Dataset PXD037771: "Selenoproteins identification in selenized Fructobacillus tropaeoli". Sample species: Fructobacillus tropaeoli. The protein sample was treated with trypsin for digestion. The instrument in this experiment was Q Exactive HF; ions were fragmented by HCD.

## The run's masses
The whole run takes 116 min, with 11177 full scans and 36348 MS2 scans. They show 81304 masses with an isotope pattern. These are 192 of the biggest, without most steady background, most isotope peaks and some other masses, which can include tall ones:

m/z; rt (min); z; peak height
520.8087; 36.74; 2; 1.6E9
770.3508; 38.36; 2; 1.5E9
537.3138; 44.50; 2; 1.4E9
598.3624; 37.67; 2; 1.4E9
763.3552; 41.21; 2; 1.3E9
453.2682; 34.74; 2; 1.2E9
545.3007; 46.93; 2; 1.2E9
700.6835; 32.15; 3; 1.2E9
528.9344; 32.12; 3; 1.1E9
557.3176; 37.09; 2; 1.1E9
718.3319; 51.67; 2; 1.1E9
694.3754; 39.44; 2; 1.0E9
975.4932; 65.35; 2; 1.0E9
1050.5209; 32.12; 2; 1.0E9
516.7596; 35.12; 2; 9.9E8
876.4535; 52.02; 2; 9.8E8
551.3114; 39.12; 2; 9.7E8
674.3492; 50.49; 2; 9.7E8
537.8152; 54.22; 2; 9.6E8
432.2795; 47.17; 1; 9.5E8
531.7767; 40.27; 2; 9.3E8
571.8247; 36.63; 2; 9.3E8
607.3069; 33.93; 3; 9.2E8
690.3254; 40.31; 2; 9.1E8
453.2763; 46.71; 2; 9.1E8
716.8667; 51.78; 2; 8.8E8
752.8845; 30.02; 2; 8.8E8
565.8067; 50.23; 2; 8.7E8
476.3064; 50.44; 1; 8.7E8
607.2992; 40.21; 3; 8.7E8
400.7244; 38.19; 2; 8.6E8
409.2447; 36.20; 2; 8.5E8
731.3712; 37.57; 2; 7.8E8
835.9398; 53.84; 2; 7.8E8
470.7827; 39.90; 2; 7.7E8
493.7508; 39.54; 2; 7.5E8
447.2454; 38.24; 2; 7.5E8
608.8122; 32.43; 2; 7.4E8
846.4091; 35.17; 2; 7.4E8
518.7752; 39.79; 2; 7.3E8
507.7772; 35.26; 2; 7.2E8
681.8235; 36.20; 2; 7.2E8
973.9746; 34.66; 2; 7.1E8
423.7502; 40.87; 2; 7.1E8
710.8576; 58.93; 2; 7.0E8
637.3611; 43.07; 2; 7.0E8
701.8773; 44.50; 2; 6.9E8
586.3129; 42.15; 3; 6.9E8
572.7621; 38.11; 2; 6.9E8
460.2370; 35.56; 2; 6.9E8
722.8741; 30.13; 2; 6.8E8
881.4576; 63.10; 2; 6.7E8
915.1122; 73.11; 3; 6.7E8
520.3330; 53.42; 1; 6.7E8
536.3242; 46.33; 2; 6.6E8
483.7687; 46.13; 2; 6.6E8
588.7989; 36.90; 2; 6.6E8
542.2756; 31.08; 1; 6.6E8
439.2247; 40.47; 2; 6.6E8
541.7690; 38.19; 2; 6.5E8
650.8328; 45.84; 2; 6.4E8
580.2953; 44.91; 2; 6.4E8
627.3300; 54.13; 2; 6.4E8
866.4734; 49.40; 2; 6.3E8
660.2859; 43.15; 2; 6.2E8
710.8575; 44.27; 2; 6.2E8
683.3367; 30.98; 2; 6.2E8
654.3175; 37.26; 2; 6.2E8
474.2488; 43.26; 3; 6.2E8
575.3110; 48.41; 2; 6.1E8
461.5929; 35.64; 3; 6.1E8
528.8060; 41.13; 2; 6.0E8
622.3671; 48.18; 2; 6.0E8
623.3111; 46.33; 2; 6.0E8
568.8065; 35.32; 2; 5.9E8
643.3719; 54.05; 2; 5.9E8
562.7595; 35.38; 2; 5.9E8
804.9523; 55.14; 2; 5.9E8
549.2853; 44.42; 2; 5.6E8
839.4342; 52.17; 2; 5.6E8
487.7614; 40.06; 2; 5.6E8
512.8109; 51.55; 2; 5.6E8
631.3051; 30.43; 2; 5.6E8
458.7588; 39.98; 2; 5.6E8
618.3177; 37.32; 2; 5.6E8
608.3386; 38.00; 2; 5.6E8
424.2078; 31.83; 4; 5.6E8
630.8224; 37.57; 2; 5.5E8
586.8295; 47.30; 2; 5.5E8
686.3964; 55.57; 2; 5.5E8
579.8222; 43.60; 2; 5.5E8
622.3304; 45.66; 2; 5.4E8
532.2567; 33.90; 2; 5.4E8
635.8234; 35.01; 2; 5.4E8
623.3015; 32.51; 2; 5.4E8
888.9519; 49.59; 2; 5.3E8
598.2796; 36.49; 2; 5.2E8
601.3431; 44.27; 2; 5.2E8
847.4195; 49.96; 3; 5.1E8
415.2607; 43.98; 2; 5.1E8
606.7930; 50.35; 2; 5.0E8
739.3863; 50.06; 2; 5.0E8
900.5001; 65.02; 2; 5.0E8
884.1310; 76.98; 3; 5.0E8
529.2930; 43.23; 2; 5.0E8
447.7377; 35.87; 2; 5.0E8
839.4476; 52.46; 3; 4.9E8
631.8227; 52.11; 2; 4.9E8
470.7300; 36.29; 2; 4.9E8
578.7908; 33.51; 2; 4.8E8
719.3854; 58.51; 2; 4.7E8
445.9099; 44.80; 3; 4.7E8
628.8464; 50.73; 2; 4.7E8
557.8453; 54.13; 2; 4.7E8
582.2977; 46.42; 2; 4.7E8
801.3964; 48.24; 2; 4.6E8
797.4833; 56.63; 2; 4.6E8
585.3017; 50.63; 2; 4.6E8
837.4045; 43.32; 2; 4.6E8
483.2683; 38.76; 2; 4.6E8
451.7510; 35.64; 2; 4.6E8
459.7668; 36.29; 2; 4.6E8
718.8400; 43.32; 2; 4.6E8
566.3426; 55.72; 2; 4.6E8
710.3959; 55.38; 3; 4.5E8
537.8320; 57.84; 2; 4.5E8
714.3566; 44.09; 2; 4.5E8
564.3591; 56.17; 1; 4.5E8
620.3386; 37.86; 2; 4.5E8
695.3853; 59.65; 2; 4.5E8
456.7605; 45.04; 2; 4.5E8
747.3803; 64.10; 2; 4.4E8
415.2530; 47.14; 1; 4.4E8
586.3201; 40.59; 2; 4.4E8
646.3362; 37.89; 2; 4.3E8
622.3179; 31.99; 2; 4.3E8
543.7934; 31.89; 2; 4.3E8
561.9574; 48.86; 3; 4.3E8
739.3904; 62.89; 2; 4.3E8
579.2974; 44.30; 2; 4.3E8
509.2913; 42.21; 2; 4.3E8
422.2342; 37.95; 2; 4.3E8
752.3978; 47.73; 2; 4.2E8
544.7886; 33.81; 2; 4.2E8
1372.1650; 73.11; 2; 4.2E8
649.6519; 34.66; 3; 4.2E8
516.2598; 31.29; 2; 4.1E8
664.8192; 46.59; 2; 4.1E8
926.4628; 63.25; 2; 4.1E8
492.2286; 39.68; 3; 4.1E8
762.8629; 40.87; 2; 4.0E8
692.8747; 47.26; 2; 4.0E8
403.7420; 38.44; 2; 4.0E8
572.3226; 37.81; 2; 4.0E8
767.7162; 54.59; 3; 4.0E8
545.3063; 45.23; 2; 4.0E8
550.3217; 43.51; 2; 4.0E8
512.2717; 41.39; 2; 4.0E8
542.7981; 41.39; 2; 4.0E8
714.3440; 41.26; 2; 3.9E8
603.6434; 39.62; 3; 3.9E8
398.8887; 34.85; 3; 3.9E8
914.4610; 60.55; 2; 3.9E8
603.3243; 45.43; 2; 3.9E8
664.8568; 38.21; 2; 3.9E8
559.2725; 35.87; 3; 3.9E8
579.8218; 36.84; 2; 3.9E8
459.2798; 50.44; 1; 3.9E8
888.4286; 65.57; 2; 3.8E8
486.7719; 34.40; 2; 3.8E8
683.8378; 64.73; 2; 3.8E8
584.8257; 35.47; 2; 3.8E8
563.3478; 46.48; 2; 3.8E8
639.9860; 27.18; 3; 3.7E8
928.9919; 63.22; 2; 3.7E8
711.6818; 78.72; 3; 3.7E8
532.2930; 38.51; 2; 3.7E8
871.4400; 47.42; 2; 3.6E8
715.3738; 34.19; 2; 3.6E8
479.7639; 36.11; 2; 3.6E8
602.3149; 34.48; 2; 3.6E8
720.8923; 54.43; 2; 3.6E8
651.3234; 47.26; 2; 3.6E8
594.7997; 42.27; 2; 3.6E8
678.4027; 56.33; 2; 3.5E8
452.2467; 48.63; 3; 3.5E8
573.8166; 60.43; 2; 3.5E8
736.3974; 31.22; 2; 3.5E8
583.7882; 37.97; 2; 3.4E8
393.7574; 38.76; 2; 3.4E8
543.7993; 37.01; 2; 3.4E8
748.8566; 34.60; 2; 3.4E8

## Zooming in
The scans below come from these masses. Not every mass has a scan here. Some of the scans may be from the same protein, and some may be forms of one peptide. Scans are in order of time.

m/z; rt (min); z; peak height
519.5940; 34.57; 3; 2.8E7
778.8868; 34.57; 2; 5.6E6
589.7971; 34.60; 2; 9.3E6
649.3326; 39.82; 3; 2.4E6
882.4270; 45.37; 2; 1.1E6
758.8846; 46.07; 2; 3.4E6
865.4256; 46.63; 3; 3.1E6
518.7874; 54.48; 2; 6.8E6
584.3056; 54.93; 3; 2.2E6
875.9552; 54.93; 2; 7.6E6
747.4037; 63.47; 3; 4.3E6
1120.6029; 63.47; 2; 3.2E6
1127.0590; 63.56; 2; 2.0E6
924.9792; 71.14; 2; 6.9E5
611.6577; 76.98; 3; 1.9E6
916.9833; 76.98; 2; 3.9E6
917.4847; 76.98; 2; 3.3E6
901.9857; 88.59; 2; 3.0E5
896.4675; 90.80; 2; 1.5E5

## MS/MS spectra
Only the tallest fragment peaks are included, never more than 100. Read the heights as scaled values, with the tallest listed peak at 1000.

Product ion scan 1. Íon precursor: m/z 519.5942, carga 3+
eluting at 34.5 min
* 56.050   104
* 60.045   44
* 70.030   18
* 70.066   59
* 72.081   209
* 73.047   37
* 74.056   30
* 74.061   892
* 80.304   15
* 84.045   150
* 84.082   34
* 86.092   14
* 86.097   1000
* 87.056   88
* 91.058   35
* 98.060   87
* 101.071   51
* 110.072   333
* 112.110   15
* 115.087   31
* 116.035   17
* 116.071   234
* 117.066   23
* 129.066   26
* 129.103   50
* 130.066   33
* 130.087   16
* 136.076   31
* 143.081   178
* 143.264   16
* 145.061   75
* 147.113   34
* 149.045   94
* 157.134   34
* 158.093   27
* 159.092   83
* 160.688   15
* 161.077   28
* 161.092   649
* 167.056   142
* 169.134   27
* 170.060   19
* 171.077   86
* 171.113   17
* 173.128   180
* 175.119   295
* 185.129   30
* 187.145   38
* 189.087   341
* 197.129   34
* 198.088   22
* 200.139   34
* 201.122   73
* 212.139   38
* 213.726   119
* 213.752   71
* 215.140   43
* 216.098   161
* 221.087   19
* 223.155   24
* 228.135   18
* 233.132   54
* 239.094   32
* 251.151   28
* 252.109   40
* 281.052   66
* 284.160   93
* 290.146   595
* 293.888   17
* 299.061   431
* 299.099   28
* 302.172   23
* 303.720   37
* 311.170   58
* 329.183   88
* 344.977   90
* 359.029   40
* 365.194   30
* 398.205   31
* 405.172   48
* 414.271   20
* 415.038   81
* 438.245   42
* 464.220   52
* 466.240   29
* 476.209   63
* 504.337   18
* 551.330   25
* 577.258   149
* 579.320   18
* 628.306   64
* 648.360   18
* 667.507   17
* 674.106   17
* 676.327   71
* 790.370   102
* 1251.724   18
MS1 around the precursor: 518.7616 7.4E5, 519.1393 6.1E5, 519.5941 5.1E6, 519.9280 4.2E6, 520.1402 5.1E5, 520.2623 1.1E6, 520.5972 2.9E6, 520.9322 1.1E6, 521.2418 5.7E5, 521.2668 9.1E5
Labelled peaks: y1 +R at 175.119, y2 +D at 290.146, y3 +D at 405.172, y4 +A at 476.209, y5 +T at 577.258, y6 +V at 676.327, y7 +N at 790.370, y8++ +H at 464.220, y11++ +TNL at 628.306, b2 +TS at 189.087, b3 +L at 302.172, y1-NH3 at 158.093, b2-H2O at 171.077, b3-H2O at 284.160, a1 at 74.061, a2 at 161.092, int(SL-CO) at 173.128, int(LT-CO) at 187.145, int(LT-H2O) at 197.129, int(TN-H2O) at 198.088, int(NL-CO) at 200.139, int(SL) at 201.122, int(LT) at 215.140, int(TN) at 216.098, int(LH-CO) at 223.155, int(NL) at 228.135, int(LH) at 251.151, int(HN) at 252.109, int(LTN-H2O) at 311.170, int(LTN) at 329.183, int(NLH) at 365.194, int(TNLH) at 466.240, S immonium at 60.045, V immonium at 72.081, L/I immonium at 86.097, N immonium at 87.056, H immonium at 110.072
Best hit: TSLTNLHNVTADDR - 99%
From: DUF5590 domain-containing protein (FTRO_0011750, A0A3F3H7M5)

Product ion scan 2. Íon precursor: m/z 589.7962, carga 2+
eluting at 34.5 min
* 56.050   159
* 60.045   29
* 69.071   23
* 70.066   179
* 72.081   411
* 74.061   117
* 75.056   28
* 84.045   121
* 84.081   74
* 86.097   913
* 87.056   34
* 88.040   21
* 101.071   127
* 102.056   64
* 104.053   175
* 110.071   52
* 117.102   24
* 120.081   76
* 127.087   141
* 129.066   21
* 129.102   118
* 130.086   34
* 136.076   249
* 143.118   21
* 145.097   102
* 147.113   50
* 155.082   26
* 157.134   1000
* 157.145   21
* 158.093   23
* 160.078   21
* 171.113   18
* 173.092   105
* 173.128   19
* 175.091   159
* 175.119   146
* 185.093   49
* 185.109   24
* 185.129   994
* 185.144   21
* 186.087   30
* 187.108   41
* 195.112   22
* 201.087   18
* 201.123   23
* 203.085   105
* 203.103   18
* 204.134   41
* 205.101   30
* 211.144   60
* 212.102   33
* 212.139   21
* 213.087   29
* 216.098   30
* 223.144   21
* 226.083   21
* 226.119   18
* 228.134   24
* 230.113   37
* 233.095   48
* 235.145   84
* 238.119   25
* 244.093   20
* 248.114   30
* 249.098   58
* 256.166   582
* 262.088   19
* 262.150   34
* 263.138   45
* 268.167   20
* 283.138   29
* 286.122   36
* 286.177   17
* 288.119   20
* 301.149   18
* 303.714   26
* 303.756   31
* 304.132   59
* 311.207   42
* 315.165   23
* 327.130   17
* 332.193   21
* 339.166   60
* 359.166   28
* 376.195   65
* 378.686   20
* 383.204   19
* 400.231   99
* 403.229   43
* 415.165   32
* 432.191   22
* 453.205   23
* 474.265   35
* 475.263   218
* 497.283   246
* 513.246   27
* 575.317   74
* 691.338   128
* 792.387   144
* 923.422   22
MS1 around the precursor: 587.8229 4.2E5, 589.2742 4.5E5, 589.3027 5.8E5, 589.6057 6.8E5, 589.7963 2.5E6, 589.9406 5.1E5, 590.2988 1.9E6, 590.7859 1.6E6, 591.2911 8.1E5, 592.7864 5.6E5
Labelled peaks: y1 +R at 175.119, y2 +S at 262.150, y3 +N at 376.195, y4 +V at 475.263, y6 +TD at 691.338, y7 +T at 792.387, y8 +M at 923.422, b2 +AL at 185.129, b3 +A at 256.166, y1-NH3 at 158.093, y3-NH3 at 359.166, a2 at 157.134, int(AM-CO) at 175.091, int(TT-H2O) at 185.093, int(AM) at 203.085, int(TT) at 203.103, int(MT-CO) at 205.101, int(MT) at 233.095, int(AMT-H2O) at 286.122, int(AMT) at 304.132, S immonium at 60.045, V immonium at 72.081, T immonium at 74.061, L/I immonium at 86.097, N immonium at 87.056, D immonium at 88.040, M immonium at 104.053
Best hit: ALAMTTDVNSR - 99%
From: Phosphoribosylformylglycinamidine synthase subunit PurL (purL, A0A3F3HD20)
Likely also present: QTAMVYGQM(ox)NEPPGAR/3 at m/z 589.27, with b2 at 230.113, b3 at 301.149, y4 at 400.231, b4 at 432.191, y5 at 497.283

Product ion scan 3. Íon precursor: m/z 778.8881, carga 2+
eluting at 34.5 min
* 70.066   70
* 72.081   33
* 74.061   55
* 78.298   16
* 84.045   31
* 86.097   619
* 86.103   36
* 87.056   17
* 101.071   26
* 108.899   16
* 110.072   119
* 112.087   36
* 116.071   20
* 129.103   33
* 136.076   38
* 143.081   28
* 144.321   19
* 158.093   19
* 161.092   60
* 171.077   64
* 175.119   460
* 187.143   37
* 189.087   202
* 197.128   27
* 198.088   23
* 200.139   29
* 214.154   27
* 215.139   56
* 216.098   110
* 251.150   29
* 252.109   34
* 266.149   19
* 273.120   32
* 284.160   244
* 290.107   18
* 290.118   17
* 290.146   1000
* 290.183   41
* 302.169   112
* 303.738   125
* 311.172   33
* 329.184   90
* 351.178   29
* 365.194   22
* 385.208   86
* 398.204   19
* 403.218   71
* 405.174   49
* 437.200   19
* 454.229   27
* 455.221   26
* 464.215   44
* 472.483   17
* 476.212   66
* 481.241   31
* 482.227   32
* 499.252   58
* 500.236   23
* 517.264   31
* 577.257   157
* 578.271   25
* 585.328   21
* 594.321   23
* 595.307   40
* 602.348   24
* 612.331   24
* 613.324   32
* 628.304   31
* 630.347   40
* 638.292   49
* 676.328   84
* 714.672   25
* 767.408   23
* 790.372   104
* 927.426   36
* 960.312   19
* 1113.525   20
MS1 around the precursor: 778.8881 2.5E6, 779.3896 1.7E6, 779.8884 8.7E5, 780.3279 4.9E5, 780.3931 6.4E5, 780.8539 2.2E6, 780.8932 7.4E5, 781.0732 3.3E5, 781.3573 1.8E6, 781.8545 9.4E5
Same neutral mass as scan 1, in a different charge state and at about the same time. Recurring here: that scan's y2, y3, y4, y5, y6, y7, y8++ and y11++.
Labelled peaks: y1 +R at 175.119, y2 +D at 290.146, y3 +D at 405.174, y4 +A at 476.212, y5 +T at 577.257, y6 +V at 676.328, y7 +N at 790.372, y8 +H at 927.426, y8++ at 464.215, y11++ +TNL at 628.304, b2 +TS at 189.087, b3 +L at 302.169, b4 +T at 403.218, b5 +N at 517.264, b6 +L at 630.347, b7 +H at 767.408, y1-NH3 at 158.093, y2-NH3 at 273.120, b2-H2O at 171.077, b3-H2O at 284.160, b4-H2O at 385.208, b5-H2O at 499.252, b5-NH3 at 500.236, b6-H2O at 612.331, b6-NH3 at 613.324, a1 at 74.061, a2 at 161.092, a6 at 602.348, int(LT-CO) at 187.143, int(LT-H2O) at 197.128, int(TN-H2O) at 198.088, int(LT) at 215.139, int(TN) at 216.098, int(LH) at 251.150, int(HN) at 252.109, int(LTN-H2O) at 311.172, int(LTN) at 329.184, int(HNV) at 351.178, int(NLH) at 365.194, V immonium at 72.081, L/I immonium at 86.097, N immonium at 87.056, H immonium at 110.072, R-NH3 immonium at 112.087
Best hit: TSLTNLHNVTADDR - 99%
From: DUF5590 domain-containing protein (FTRO_0011750, A0A3F3H7M5)

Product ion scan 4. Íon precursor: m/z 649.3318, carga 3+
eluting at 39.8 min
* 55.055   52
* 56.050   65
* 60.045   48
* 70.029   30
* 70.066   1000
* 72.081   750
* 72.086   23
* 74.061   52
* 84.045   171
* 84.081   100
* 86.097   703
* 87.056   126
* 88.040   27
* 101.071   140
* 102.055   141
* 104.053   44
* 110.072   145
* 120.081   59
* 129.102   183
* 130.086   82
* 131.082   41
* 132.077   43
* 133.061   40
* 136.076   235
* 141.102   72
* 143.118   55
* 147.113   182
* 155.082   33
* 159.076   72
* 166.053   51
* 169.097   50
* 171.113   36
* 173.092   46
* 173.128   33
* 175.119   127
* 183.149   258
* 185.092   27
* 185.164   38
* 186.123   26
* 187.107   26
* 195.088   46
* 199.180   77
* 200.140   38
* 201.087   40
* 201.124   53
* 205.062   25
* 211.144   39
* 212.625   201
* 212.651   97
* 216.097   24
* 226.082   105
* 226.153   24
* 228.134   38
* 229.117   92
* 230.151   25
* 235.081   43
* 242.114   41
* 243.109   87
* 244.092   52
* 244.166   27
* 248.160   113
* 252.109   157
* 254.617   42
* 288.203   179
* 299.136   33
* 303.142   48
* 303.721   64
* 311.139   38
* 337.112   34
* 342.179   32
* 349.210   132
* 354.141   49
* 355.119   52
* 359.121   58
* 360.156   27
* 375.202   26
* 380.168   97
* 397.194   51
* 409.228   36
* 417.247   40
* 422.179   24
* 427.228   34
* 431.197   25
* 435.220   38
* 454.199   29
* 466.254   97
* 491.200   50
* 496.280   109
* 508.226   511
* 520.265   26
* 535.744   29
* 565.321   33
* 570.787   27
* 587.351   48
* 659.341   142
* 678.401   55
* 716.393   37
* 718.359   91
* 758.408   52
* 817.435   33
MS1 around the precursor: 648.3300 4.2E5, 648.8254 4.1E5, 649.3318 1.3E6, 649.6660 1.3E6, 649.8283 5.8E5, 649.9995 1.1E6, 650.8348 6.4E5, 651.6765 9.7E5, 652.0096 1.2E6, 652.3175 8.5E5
Labelled peaks: y1 +K at 147.113, y1++ at 74.061, y2 +T at 248.160, y3 +T at 349.210, y4 +F at 496.280, y5 +Y at 659.341, y6 +V at 758.408, b2 +NH at 252.109, b3 +Q at 380.168, b4 +Q at 508.226, b4++ at 254.617, b5++ +P at 303.142, b6 +I at 718.359, b7 +V at 817.435, y1-H2O at 129.102, y1-NH3 at 130.086, y2-H2O at 230.151, y7-NH3++ at 435.220, b2-NH3 at 235.081, b4-NH3 at 491.200, a1 at 87.056, int(PI-CO) at 183.149, int(QV-CO) at 200.140, int(VE-CO) at 201.124, int(PI) at 211.144, int(EN-CO) at 216.097, int(EN-H2O) at 226.082, int(QV) at 228.134, int(VE) at 229.117, int(NQ) at 243.109, int(EN) at 244.092, int(YF) at 311.139, int(NQV) at 342.179, P immonium at 70.066, V immonium at 72.081, E-H2O immonium at 84.045, K-NH3 immonium at 84.081, L/I immonium at 86.097, Q immonium at 101.071, E immonium at 102.055, H immonium at 110.072, F immonium at 120.081, Y immonium at 136.076
Best hit: NHQQPIVENQVYFTTK - 99%
From: Ribonuclease HIII (rnhC, A0A3F3H255)

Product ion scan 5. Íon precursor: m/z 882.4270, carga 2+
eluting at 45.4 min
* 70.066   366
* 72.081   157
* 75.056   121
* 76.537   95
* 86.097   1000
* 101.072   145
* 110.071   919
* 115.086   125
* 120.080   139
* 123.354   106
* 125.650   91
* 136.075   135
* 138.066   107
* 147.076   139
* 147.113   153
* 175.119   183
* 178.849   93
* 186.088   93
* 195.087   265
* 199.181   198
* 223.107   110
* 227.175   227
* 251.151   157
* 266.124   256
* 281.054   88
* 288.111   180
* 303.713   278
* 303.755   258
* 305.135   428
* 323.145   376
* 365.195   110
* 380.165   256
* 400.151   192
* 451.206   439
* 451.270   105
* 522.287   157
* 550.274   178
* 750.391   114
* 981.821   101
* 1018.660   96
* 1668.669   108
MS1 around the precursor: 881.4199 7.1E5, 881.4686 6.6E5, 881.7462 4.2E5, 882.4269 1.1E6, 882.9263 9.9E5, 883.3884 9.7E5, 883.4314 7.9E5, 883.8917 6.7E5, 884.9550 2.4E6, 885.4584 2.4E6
Labelled peaks: y1 +R at 175.119, y7 at 750.391, b2 +GQ at 186.088, b3 +H at 323.145, b4 +G at 380.165, b5 +A at 451.206, b6 +V at 550.274, b3-H2O at 305.135, int(HG) at 195.087, int(QH) at 266.124, int(HGAV) at 365.195, V immonium at 72.081, L/I immonium at 86.097, Q immonium at 101.072, H immonium at 110.071, F immonium at 120.080
Best hit: GQHGAVTTFDFGNGLSR - 90%
From: DUF5590 domain-containing protein (FTRO_0011750, A0A3F3H7M5)

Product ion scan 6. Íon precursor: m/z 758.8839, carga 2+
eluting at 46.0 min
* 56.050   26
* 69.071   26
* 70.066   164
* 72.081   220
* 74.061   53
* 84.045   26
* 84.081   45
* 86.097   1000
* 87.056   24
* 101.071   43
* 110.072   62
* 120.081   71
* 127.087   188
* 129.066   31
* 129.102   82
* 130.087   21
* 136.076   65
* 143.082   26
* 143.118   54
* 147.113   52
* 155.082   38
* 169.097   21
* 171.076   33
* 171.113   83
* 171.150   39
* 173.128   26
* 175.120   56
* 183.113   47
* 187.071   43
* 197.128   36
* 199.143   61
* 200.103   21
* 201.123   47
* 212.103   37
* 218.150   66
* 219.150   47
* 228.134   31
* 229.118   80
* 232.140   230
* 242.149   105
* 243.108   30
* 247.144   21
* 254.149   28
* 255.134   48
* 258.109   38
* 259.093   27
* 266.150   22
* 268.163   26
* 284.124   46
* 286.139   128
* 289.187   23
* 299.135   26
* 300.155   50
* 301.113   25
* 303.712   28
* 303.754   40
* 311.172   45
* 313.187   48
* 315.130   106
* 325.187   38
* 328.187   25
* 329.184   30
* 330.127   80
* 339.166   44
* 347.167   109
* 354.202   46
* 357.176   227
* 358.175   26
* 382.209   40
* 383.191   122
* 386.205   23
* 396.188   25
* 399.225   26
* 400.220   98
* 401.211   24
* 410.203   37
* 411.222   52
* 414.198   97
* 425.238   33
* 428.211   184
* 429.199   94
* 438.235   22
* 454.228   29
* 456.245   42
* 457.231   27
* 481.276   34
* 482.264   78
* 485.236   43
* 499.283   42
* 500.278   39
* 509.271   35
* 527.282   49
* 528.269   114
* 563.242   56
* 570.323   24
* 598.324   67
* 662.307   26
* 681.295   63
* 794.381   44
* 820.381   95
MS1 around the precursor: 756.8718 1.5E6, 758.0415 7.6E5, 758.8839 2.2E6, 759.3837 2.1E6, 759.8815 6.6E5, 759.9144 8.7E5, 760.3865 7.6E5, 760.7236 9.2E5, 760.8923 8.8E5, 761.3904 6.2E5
Labelled peaks: y1 +R at 175.120, y2 +G at 232.140, y3 +D at 347.167, y5 +TD at 563.242, y6 +V at 662.307, y8 +GT at 820.381, b2 +AG at 129.066, b3 +L at 242.149, b4 +D at 357.176, b5 +A at 428.211, b6 +V at 527.282, b7 +A at 598.324, b4-H2O at 339.166, b5-H2O at 410.203, b6-H2O at 509.271, a2 at 101.071, a4 at 329.184, a5 at 400.220, a6 at 499.283, a7 at 570.323, int(AVG) at 228.134, int(GLD) at 286.139, int(LDA) at 300.155, int(LDAV) at 399.225, V immonium at 72.081, T immonium at 74.061, L/I immonium at 86.097
Best hit: AGLDAVAVGTVTDDGR - 99%
From: Phosphoribosylformylglycinamidine synthase subunit PurL (purL, A0A3F3HD20)

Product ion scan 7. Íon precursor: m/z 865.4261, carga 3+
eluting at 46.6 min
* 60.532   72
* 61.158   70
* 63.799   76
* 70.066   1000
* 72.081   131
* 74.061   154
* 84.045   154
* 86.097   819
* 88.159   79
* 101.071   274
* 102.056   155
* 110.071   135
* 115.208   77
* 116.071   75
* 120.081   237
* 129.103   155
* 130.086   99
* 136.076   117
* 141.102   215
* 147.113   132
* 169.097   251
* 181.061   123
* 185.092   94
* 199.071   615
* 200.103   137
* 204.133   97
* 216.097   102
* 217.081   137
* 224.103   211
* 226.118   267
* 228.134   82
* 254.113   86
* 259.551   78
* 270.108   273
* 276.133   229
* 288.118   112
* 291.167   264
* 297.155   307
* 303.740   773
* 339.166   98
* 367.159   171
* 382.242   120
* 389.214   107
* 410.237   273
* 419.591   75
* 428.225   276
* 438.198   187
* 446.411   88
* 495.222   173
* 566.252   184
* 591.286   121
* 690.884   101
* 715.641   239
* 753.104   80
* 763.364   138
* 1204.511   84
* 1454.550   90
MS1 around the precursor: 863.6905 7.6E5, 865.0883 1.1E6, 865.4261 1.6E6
Labelled peaks: y1 +K at 147.113, y1++ at 74.061, y2 +G at 204.133, y3 +S at 291.167, y4 +H at 428.225, y5 +Y at 591.286, y7 +TA at 763.364, b2 +ES at 217.081, b3 +A at 288.118, y1-H2O at 129.103, y1-NH3 at 130.086, b2-H2O at 199.071, b3-H2O at 270.108, b4-H2O at 367.159, b5-H2O at 438.198, b6-H2O at 495.222, b7-H2O at 566.252, a1 at 102.056, int(AP-CO) at 141.102, int(AP) at 169.097, int(QA) at 200.103, int(TN) at 216.097, int(PAG) at 226.118, int(FQ) at 276.133, int(APAG) at 297.155, int(LFQ) at 389.214, int(PAGAL) at 410.237, P immonium at 70.066, E-H2O immonium at 84.045, L/I immonium at 86.097, Q immonium at 101.071, H immonium at 110.071, F immonium at 120.081, Y immonium at 136.076
Best hit: ESAPAGALFQAQTNETTITAYHSGK at M+1 - 90%
From: Ribonuclease HIII (rnhC, A0A3F3H255)

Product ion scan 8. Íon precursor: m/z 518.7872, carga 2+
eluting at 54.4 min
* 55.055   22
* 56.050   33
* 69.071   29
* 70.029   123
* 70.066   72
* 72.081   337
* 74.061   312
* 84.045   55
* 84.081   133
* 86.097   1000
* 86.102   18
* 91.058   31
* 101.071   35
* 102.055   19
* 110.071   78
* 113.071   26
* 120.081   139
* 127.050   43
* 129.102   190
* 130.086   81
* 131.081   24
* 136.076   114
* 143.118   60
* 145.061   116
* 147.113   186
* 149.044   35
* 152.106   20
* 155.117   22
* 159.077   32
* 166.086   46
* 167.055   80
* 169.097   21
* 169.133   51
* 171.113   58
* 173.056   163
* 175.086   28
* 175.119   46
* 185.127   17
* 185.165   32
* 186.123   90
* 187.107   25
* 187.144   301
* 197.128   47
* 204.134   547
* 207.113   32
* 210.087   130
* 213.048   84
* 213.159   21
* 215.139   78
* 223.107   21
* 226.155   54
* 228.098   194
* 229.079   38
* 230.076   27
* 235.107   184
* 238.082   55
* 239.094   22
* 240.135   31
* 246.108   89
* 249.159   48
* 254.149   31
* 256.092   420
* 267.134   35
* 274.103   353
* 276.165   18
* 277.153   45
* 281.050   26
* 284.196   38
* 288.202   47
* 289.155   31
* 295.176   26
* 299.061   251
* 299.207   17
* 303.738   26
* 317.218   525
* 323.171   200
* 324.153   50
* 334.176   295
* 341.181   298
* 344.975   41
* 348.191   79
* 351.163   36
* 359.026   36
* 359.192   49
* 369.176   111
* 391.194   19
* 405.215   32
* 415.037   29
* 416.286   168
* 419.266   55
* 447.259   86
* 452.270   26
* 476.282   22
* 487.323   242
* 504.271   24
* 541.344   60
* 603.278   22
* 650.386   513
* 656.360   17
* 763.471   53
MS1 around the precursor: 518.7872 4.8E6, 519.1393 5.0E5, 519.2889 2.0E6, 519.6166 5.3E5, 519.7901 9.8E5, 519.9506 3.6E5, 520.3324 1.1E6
Labelled peaks: y1 +K at 147.113, y2 +G at 204.134, y3 +L at 317.218, y4 +V at 416.286, y5 +A at 487.323, y6 +Y at 650.386, y7 +I at 763.471, b2 +N(deam)G at 173.056, b3 +T at 274.103, y1-H2O at 129.102, y1-NH3 at 130.086, y2-H2O at 186.123, y2-NH3 at 187.107, y3-H2O at 299.207, y9-H2O++ at 452.270, b3-H2O at 256.092, b4-H2O at 369.176, b6-H2O at 603.278, a2 at 145.061, a3 at 246.108, int(GT-CO) at 131.081, int(AV-CO) at 143.118, int(GT) at 159.077, int(AV) at 171.113, int(VL-CO) at 185.165, int(TI-CO) at 187.144, int(TI-H2O) at 197.128, int(YA-CO) at 207.113, int(VL) at 213.159, int(TI) at 215.139, int(YA) at 235.107, int(IY-CO) at 249.159, int(IY) at 277.153, int(AVL) at 284.196, int(YAV) at 334.176, int(IYA) at 348.191, int(IYAV) at 447.259, V immonium at 72.081, T immonium at 74.061, K-NH3 immonium at 84.081, L/I immonium at 86.097, Y immonium at 136.076
Best hit: N(deam)GTIYAVLGK - 99%
From: DUF5590 domain-containing protein (FTRO_0011750, A0A3F3H7M5)

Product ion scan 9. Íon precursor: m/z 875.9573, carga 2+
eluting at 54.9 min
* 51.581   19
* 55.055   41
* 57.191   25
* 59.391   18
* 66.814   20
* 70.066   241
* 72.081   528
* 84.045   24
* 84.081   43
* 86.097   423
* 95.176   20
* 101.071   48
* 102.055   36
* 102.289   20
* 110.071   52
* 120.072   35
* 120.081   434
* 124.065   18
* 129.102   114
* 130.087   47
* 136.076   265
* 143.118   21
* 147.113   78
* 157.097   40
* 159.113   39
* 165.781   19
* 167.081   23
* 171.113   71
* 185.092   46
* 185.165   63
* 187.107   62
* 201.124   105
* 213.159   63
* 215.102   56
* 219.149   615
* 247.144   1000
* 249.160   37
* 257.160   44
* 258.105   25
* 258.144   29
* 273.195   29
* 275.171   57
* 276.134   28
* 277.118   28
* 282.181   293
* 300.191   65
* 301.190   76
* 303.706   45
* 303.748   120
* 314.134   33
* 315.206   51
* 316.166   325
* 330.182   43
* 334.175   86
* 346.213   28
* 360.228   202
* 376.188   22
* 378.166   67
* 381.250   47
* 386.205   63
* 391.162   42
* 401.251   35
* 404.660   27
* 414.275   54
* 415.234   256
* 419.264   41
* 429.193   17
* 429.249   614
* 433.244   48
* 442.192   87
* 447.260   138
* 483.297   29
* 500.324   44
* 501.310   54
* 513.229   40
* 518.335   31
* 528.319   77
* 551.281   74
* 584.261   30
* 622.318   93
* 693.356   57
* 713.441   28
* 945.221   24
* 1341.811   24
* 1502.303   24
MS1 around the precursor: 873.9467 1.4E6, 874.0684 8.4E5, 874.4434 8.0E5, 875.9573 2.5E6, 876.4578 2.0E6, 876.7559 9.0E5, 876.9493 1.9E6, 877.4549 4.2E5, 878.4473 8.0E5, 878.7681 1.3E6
Labelled peaks: y1 +K at 147.113, y2 +Q at 275.171, y4 +FE at 551.281, y5 +A at 622.318, y6 +A at 693.356, b2 +FV at 247.144, b3 +L at 360.228, b4 +S at 447.260, y1-H2O at 129.102, y1-NH3 at 130.087, y2-H2O at 257.160, y2-NH3 at 258.144, y3-H2O at 386.205, b4-H2O at 429.249, b5-H2O at 528.319, a2 at 219.149, a4 at 419.264, int(PS-CO) at 157.097, int(SV-CO) at 159.113, int(PS-H2O) at 167.081, int(PS) at 185.092, int(VL-CO) at 185.165, int(SV) at 187.107, int(LS) at 201.124, int(VL) at 213.159, int(FE) at 277.118, int(VLS-H2O) at 282.181, int(VLS) at 300.191, int(PSE) at 314.134, int(PSEQ) at 442.192, int(PSEQA) at 513.229, P immonium at 70.066, V immonium at 72.081, E-H2O immonium at 84.045, K-NH3 immonium at 84.081, L/I immonium at 86.097, Q immonium at 101.071, E immonium at 102.055, F immonium at 120.081
Best hit: FVLSVPSEQAAAFEQK - 99%
From: Phosphoribosylformylglycinamidine synthase subunit PurL (purL, A0A3F3HD20)

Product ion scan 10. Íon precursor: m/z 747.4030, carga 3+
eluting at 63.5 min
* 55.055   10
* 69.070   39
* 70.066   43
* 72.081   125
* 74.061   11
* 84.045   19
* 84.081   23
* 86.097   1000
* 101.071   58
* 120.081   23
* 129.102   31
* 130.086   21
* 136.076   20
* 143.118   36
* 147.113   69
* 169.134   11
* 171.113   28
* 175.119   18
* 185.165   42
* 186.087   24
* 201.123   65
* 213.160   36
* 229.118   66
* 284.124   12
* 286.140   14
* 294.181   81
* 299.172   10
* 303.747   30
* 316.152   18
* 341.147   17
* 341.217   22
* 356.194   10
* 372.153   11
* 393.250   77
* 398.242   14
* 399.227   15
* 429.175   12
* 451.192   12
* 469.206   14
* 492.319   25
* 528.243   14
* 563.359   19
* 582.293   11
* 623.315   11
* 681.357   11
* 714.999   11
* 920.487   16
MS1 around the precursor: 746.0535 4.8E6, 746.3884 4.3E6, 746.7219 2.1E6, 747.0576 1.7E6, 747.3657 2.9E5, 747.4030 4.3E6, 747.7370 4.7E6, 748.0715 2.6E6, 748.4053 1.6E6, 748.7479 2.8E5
Labelled peaks: y1 +K at 147.113, y1++ at 74.061, y2 +F at 294.181, y3 +V at 393.250, y4 +V at 492.319, y5 +A at 563.359, y9 at 920.487, b2 +VL at 213.160, b3 +Q at 341.217, b4 +G at 398.242, b7 +PGE at 681.357, y1-H2O at 129.102, y1-NH3 at 130.086, a2 at 185.165, int(GI-CO) at 143.118, int(GI) at 171.113, int(QG) at 186.087, int(LD-CO) at 201.123, int(LD) at 229.118, int(PGE) at 284.124, int(DIG) at 286.140, int(LQG) at 299.172, int(GPGE) at 341.147, int(GQAV) at 356.194, int(DGQA) at 372.153, int(GILD) at 399.227, int(PGEGAG) at 469.206, P immonium at 70.066, V immonium at 72.081, E-H2O immonium at 84.045, K-NH3 immonium at 84.081, L/I immonium at 86.097, Q immonium at 101.071, F immonium at 120.081
Best hit: VLQGPGEGAGILDIGDGQAVVFK - 90%
From: Phosphoribosylformylglycinamidine synthase subunit PurL (purL, A0A3F3HD20)

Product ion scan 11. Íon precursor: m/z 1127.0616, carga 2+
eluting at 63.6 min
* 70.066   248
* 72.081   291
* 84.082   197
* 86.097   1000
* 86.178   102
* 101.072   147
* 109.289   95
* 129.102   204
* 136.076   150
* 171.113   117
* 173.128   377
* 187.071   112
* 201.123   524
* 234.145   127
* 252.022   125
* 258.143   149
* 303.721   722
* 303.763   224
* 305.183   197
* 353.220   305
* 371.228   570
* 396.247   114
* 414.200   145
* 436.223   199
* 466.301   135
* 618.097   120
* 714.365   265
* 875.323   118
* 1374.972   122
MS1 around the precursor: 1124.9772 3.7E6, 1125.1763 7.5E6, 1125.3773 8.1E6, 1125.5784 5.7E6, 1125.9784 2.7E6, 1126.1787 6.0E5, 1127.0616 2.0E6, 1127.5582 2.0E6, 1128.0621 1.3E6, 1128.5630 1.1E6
Labelled peaks: y2 +SK at 234.145, y3 +A at 305.183, y4 +M at 436.223, b2 +SI at 201.123, b4 +IG at 371.228, y1-H2O at 129.102, b4-H2O at 353.220, b5-H2O at 466.301, a2 at 173.128, int(IG) at 171.113, int(GIQD) at 414.200, K-NH3 immonium at 84.082, L/I immonium at 86.097, Q immonium at 101.072
Best hit: SIIGIQDMGAAGLLSSSSEMASK - 60%
From: Phosphoribosylformylglycinamidine synthase subunit PurL (purL, A0A3F3HD20), if the peptide is right

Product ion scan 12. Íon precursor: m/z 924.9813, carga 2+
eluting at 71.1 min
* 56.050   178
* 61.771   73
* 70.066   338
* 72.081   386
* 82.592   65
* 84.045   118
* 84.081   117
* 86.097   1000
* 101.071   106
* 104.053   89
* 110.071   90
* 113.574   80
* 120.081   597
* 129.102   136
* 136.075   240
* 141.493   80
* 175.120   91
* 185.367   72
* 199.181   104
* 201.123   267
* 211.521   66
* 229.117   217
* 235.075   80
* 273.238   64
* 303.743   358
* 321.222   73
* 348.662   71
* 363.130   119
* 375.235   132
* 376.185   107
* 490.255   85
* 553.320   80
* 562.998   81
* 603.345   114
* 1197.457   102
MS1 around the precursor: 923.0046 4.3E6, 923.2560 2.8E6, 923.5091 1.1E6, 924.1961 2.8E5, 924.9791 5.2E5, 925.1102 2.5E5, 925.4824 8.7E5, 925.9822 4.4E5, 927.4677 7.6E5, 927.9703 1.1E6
Labelled peaks: y1 +R at 175.120, y3 +SL at 375.235, y4 +D at 490.255, y5 +L at 603.345, b2 +DI at 229.117, b3 +F at 376.185, a2 at 201.123, int(SM(ox)) at 235.075, int(SM(ox)GA) at 363.130, P immonium at 70.066, V immonium at 72.081, Q-NH3 immonium at 84.045, L/I immonium at 86.097, Q immonium at 101.071, M immonium at 104.053, F immonium at 120.081
Best hit: DIFSM(ox)GAQPIAVLDSLR - 90%
From: Phosphoribosylformylglycinamidine synthase subunit PurL (purL, A0A3F3HD20)

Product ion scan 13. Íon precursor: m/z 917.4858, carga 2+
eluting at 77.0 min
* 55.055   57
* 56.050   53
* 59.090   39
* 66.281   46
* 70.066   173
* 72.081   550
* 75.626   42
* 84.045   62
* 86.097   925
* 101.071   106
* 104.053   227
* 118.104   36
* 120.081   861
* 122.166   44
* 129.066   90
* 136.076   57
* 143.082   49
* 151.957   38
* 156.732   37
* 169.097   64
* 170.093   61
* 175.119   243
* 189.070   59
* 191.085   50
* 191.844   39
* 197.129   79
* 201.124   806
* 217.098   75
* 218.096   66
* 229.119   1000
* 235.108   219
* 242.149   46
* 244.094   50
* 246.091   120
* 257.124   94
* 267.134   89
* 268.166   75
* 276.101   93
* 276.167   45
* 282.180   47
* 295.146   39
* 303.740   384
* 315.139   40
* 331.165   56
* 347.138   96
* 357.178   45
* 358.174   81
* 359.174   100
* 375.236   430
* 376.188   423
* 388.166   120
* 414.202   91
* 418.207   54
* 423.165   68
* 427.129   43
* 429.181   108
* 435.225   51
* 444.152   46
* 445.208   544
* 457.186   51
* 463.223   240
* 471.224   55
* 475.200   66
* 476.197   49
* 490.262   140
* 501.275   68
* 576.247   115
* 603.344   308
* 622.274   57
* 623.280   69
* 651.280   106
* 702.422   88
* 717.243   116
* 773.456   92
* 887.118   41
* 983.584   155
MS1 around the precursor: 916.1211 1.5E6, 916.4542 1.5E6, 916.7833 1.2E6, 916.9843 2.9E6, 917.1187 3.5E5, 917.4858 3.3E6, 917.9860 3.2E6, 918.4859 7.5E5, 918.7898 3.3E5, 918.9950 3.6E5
Labelled peaks: y1 +R at 175.119, y3 +SL at 375.236, y4 +D at 490.262, y5 +L at 603.344, y6 +V at 702.422, y7 +A at 773.456, y9 +PI at 983.584, b2 +DI at 229.119, b3 +F at 376.188, b4 +S at 463.223, b6 +MG at 651.280, b3-H2O at 358.174, b4-H2O at 445.208, b5-H2O at 576.247, a2 at 201.124, a4 at 435.225, int(GA) at 129.066, int(MG) at 189.070, int(FS-H2O) at 217.098, int(FS) at 235.108, int(GAQ) at 257.124, int(SMG) at 276.101, int(PIA) at 282.180, int(SMGA) at 347.138, int(MGAQ) at 388.166, P immonium at 70.066, V immonium at 72.081, Q-NH3 immonium at 84.045, L/I immonium at 86.097, Q immonium at 101.071, M immonium at 104.053, F immonium at 120.081
Best hit: DIFSMGAQPIAVLDSLR at M+1 - 99%
From: Phosphoribosylformylglycinamidine synthase subunit PurL (purL, A0A3F3HD20)

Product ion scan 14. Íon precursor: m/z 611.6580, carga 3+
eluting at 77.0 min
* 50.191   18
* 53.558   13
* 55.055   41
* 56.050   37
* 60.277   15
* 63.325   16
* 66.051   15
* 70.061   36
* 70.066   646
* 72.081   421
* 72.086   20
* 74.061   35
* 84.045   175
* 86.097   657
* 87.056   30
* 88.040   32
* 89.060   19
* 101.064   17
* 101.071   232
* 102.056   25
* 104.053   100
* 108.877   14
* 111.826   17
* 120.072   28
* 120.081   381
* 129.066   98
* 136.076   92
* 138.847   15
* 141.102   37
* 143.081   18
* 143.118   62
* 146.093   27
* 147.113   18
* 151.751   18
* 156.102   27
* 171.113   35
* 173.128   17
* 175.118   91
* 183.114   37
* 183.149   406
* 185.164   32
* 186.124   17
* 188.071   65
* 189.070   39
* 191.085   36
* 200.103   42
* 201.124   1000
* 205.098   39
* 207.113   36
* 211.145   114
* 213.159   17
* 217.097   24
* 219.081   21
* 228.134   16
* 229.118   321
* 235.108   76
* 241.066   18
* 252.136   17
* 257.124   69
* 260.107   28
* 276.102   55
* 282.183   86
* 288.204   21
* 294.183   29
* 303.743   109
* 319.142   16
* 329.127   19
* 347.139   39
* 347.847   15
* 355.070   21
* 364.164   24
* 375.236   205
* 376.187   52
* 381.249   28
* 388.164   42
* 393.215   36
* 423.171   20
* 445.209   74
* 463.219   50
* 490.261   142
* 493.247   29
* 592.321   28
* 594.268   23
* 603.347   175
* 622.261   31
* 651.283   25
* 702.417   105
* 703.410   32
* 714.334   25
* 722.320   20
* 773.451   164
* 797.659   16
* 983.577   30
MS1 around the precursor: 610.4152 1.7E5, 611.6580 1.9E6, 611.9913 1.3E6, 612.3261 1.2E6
Relative to scan 12, this peptide measures about 16.00 Da lighter. Shared peaks include scan 12's b2, b3, y1, y3, y4 and y5.
Labelled peaks: y1 +R at 175.118, y2 +L at 288.204, y3 +S at 375.236, y4 +D at 490.261, y5 +L at 603.347, y6 +V at 702.417, y7 +A at 773.451, y9 +PI at 983.577, b2 +DI at 229.118, b3 +F at 376.187, b4 +S at 463.219, b5 +M at 594.268, b6 +G at 651.283, b7 +A at 722.320, b4-H2O at 445.209, a1 at 88.040, a2 at 201.124, int(GA) at 129.066, int(AV-CO) at 143.118, int(AV) at 171.113, int(PI-CO) at 183.149, int(VL-CO) at 185.164, int(MG) at 189.070, int(SM-CO) at 191.085, int(AQ) at 200.103, int(FS-CO) at 207.113, int(PI) at 211.145, int(VL) at 213.159, int(FS-H2O) at 217.097, int(SM) at 219.081, int(FS) at 235.108, int(GAQ) at 257.124, int(MGA) at 260.107, int(SMG) at 276.102, int(PIA) at 282.183, int(SMGA) at 347.139, int(PIAV) at 381.249, int(MGAQ) at 388.164, int(FSMG) at 423.171, P immonium at 70.066, V immonium at 72.081, Q-NH3 immonium at 84.045, L/I immonium at 86.097, Q immonium at 101.071, M immonium at 104.053, F immonium at 120.081
Best hit: DIFSMGAQPIAVLDSLR - 99%
From: Phosphoribosylformylglycinamidine synthase subunit PurL (purL, A0A3F3HD20)

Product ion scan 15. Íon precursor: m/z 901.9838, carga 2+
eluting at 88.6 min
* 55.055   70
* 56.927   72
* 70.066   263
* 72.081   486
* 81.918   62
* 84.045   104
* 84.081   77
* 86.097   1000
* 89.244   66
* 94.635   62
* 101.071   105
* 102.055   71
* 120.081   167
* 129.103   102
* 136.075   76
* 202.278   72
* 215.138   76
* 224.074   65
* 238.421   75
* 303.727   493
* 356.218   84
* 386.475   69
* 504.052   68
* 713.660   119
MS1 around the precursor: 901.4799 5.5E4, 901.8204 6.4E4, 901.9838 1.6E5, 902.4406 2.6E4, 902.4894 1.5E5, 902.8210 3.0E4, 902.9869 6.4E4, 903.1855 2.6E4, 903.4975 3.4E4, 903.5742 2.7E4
Labelled peaks: none made
Best hit: unknown

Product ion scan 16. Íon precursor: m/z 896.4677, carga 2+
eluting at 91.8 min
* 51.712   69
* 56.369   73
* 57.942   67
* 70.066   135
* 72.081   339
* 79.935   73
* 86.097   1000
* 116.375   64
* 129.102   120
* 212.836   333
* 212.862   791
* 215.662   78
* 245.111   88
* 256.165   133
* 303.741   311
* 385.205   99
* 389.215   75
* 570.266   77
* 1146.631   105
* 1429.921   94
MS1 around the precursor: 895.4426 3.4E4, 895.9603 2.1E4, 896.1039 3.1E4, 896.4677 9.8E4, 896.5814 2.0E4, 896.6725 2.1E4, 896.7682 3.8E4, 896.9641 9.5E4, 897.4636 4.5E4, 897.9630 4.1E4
Labelled peaks: none made
Best hit: unidentified

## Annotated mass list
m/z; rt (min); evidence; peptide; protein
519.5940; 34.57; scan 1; TSLTNLHNVTADDR; DUF5590 domain-containing protein (A0A3F3H7M5)
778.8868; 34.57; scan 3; TSLTNLHNVTADDR; DUF5590 domain-containing protein (A0A3F3H7M5)
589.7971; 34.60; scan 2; ALAMTTDVNSR; purL
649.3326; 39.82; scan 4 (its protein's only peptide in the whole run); NHQQPIVENQVYFTTK; rnhC (rests on one peptide)
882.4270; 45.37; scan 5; GQHGAVTTFDFGNGLSR; DUF5590 domain-containing protein (A0A3F3H7M5)
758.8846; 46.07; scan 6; AGLDAVAVGTVTDDGR; purL
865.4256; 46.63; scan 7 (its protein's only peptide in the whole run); ESAPAGALFQAQTNETTITAYHSGK at M+1; rnhC (rests on one peptide)
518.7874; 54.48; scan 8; N(deam)GTIYAVLGK; DUF5590 domain-containing protein (A0A3F3H7M5)
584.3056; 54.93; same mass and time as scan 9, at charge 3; FVLSVPSEQAAAFEQK; purL
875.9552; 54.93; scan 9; FVLSVPSEQAAAFEQK; purL
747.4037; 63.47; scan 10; VLQGPGEGAGILDIGDGQAVVFK; purL
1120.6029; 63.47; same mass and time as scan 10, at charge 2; VLQGPGEGAGILDIGDGQAVVFK; purL
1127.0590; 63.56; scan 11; SIIGIQDMGAAGLLSSSSEMASK (uncertain); purL, if the peptide is right
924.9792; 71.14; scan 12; DIFSM(ox)GAQPIAVLDSLR; purL
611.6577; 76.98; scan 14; DIFSMGAQPIAVLDSLR; purL
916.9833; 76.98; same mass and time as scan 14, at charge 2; DIFSMGAQPIAVLDSLR; purL
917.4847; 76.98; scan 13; DIFSMGAQPIAVLDSLR at M+1; purL
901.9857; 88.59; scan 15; unlabelled; -
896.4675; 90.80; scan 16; unlabelled; -

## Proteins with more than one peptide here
- Scans 1, 3, 5 and 8: 3 peptides of DUF5590 domain-containing protein (FTRO_0011750, A0A3F3H7M5). These scans cover residues 63-86 and 99-115 of its 175 residues.
- Scans 2, 6, 9, 10, 12, 13 and 14: 5 peptides of Phosphoribosylformylglycinamidine synthase subunit PurL (purL, A0A3F3HD20). These scans cover residues 80-102, 128-144, 349-364, 463-473 and 682-697 of its 747 residues. Scan 11 may belong here too.
- Scans 4 and 7: 2 peptides of Ribonuclease HIII (rnhC, A0A3F3H255). These scans cover residues 25-49 and 225-240 of its 316 residues.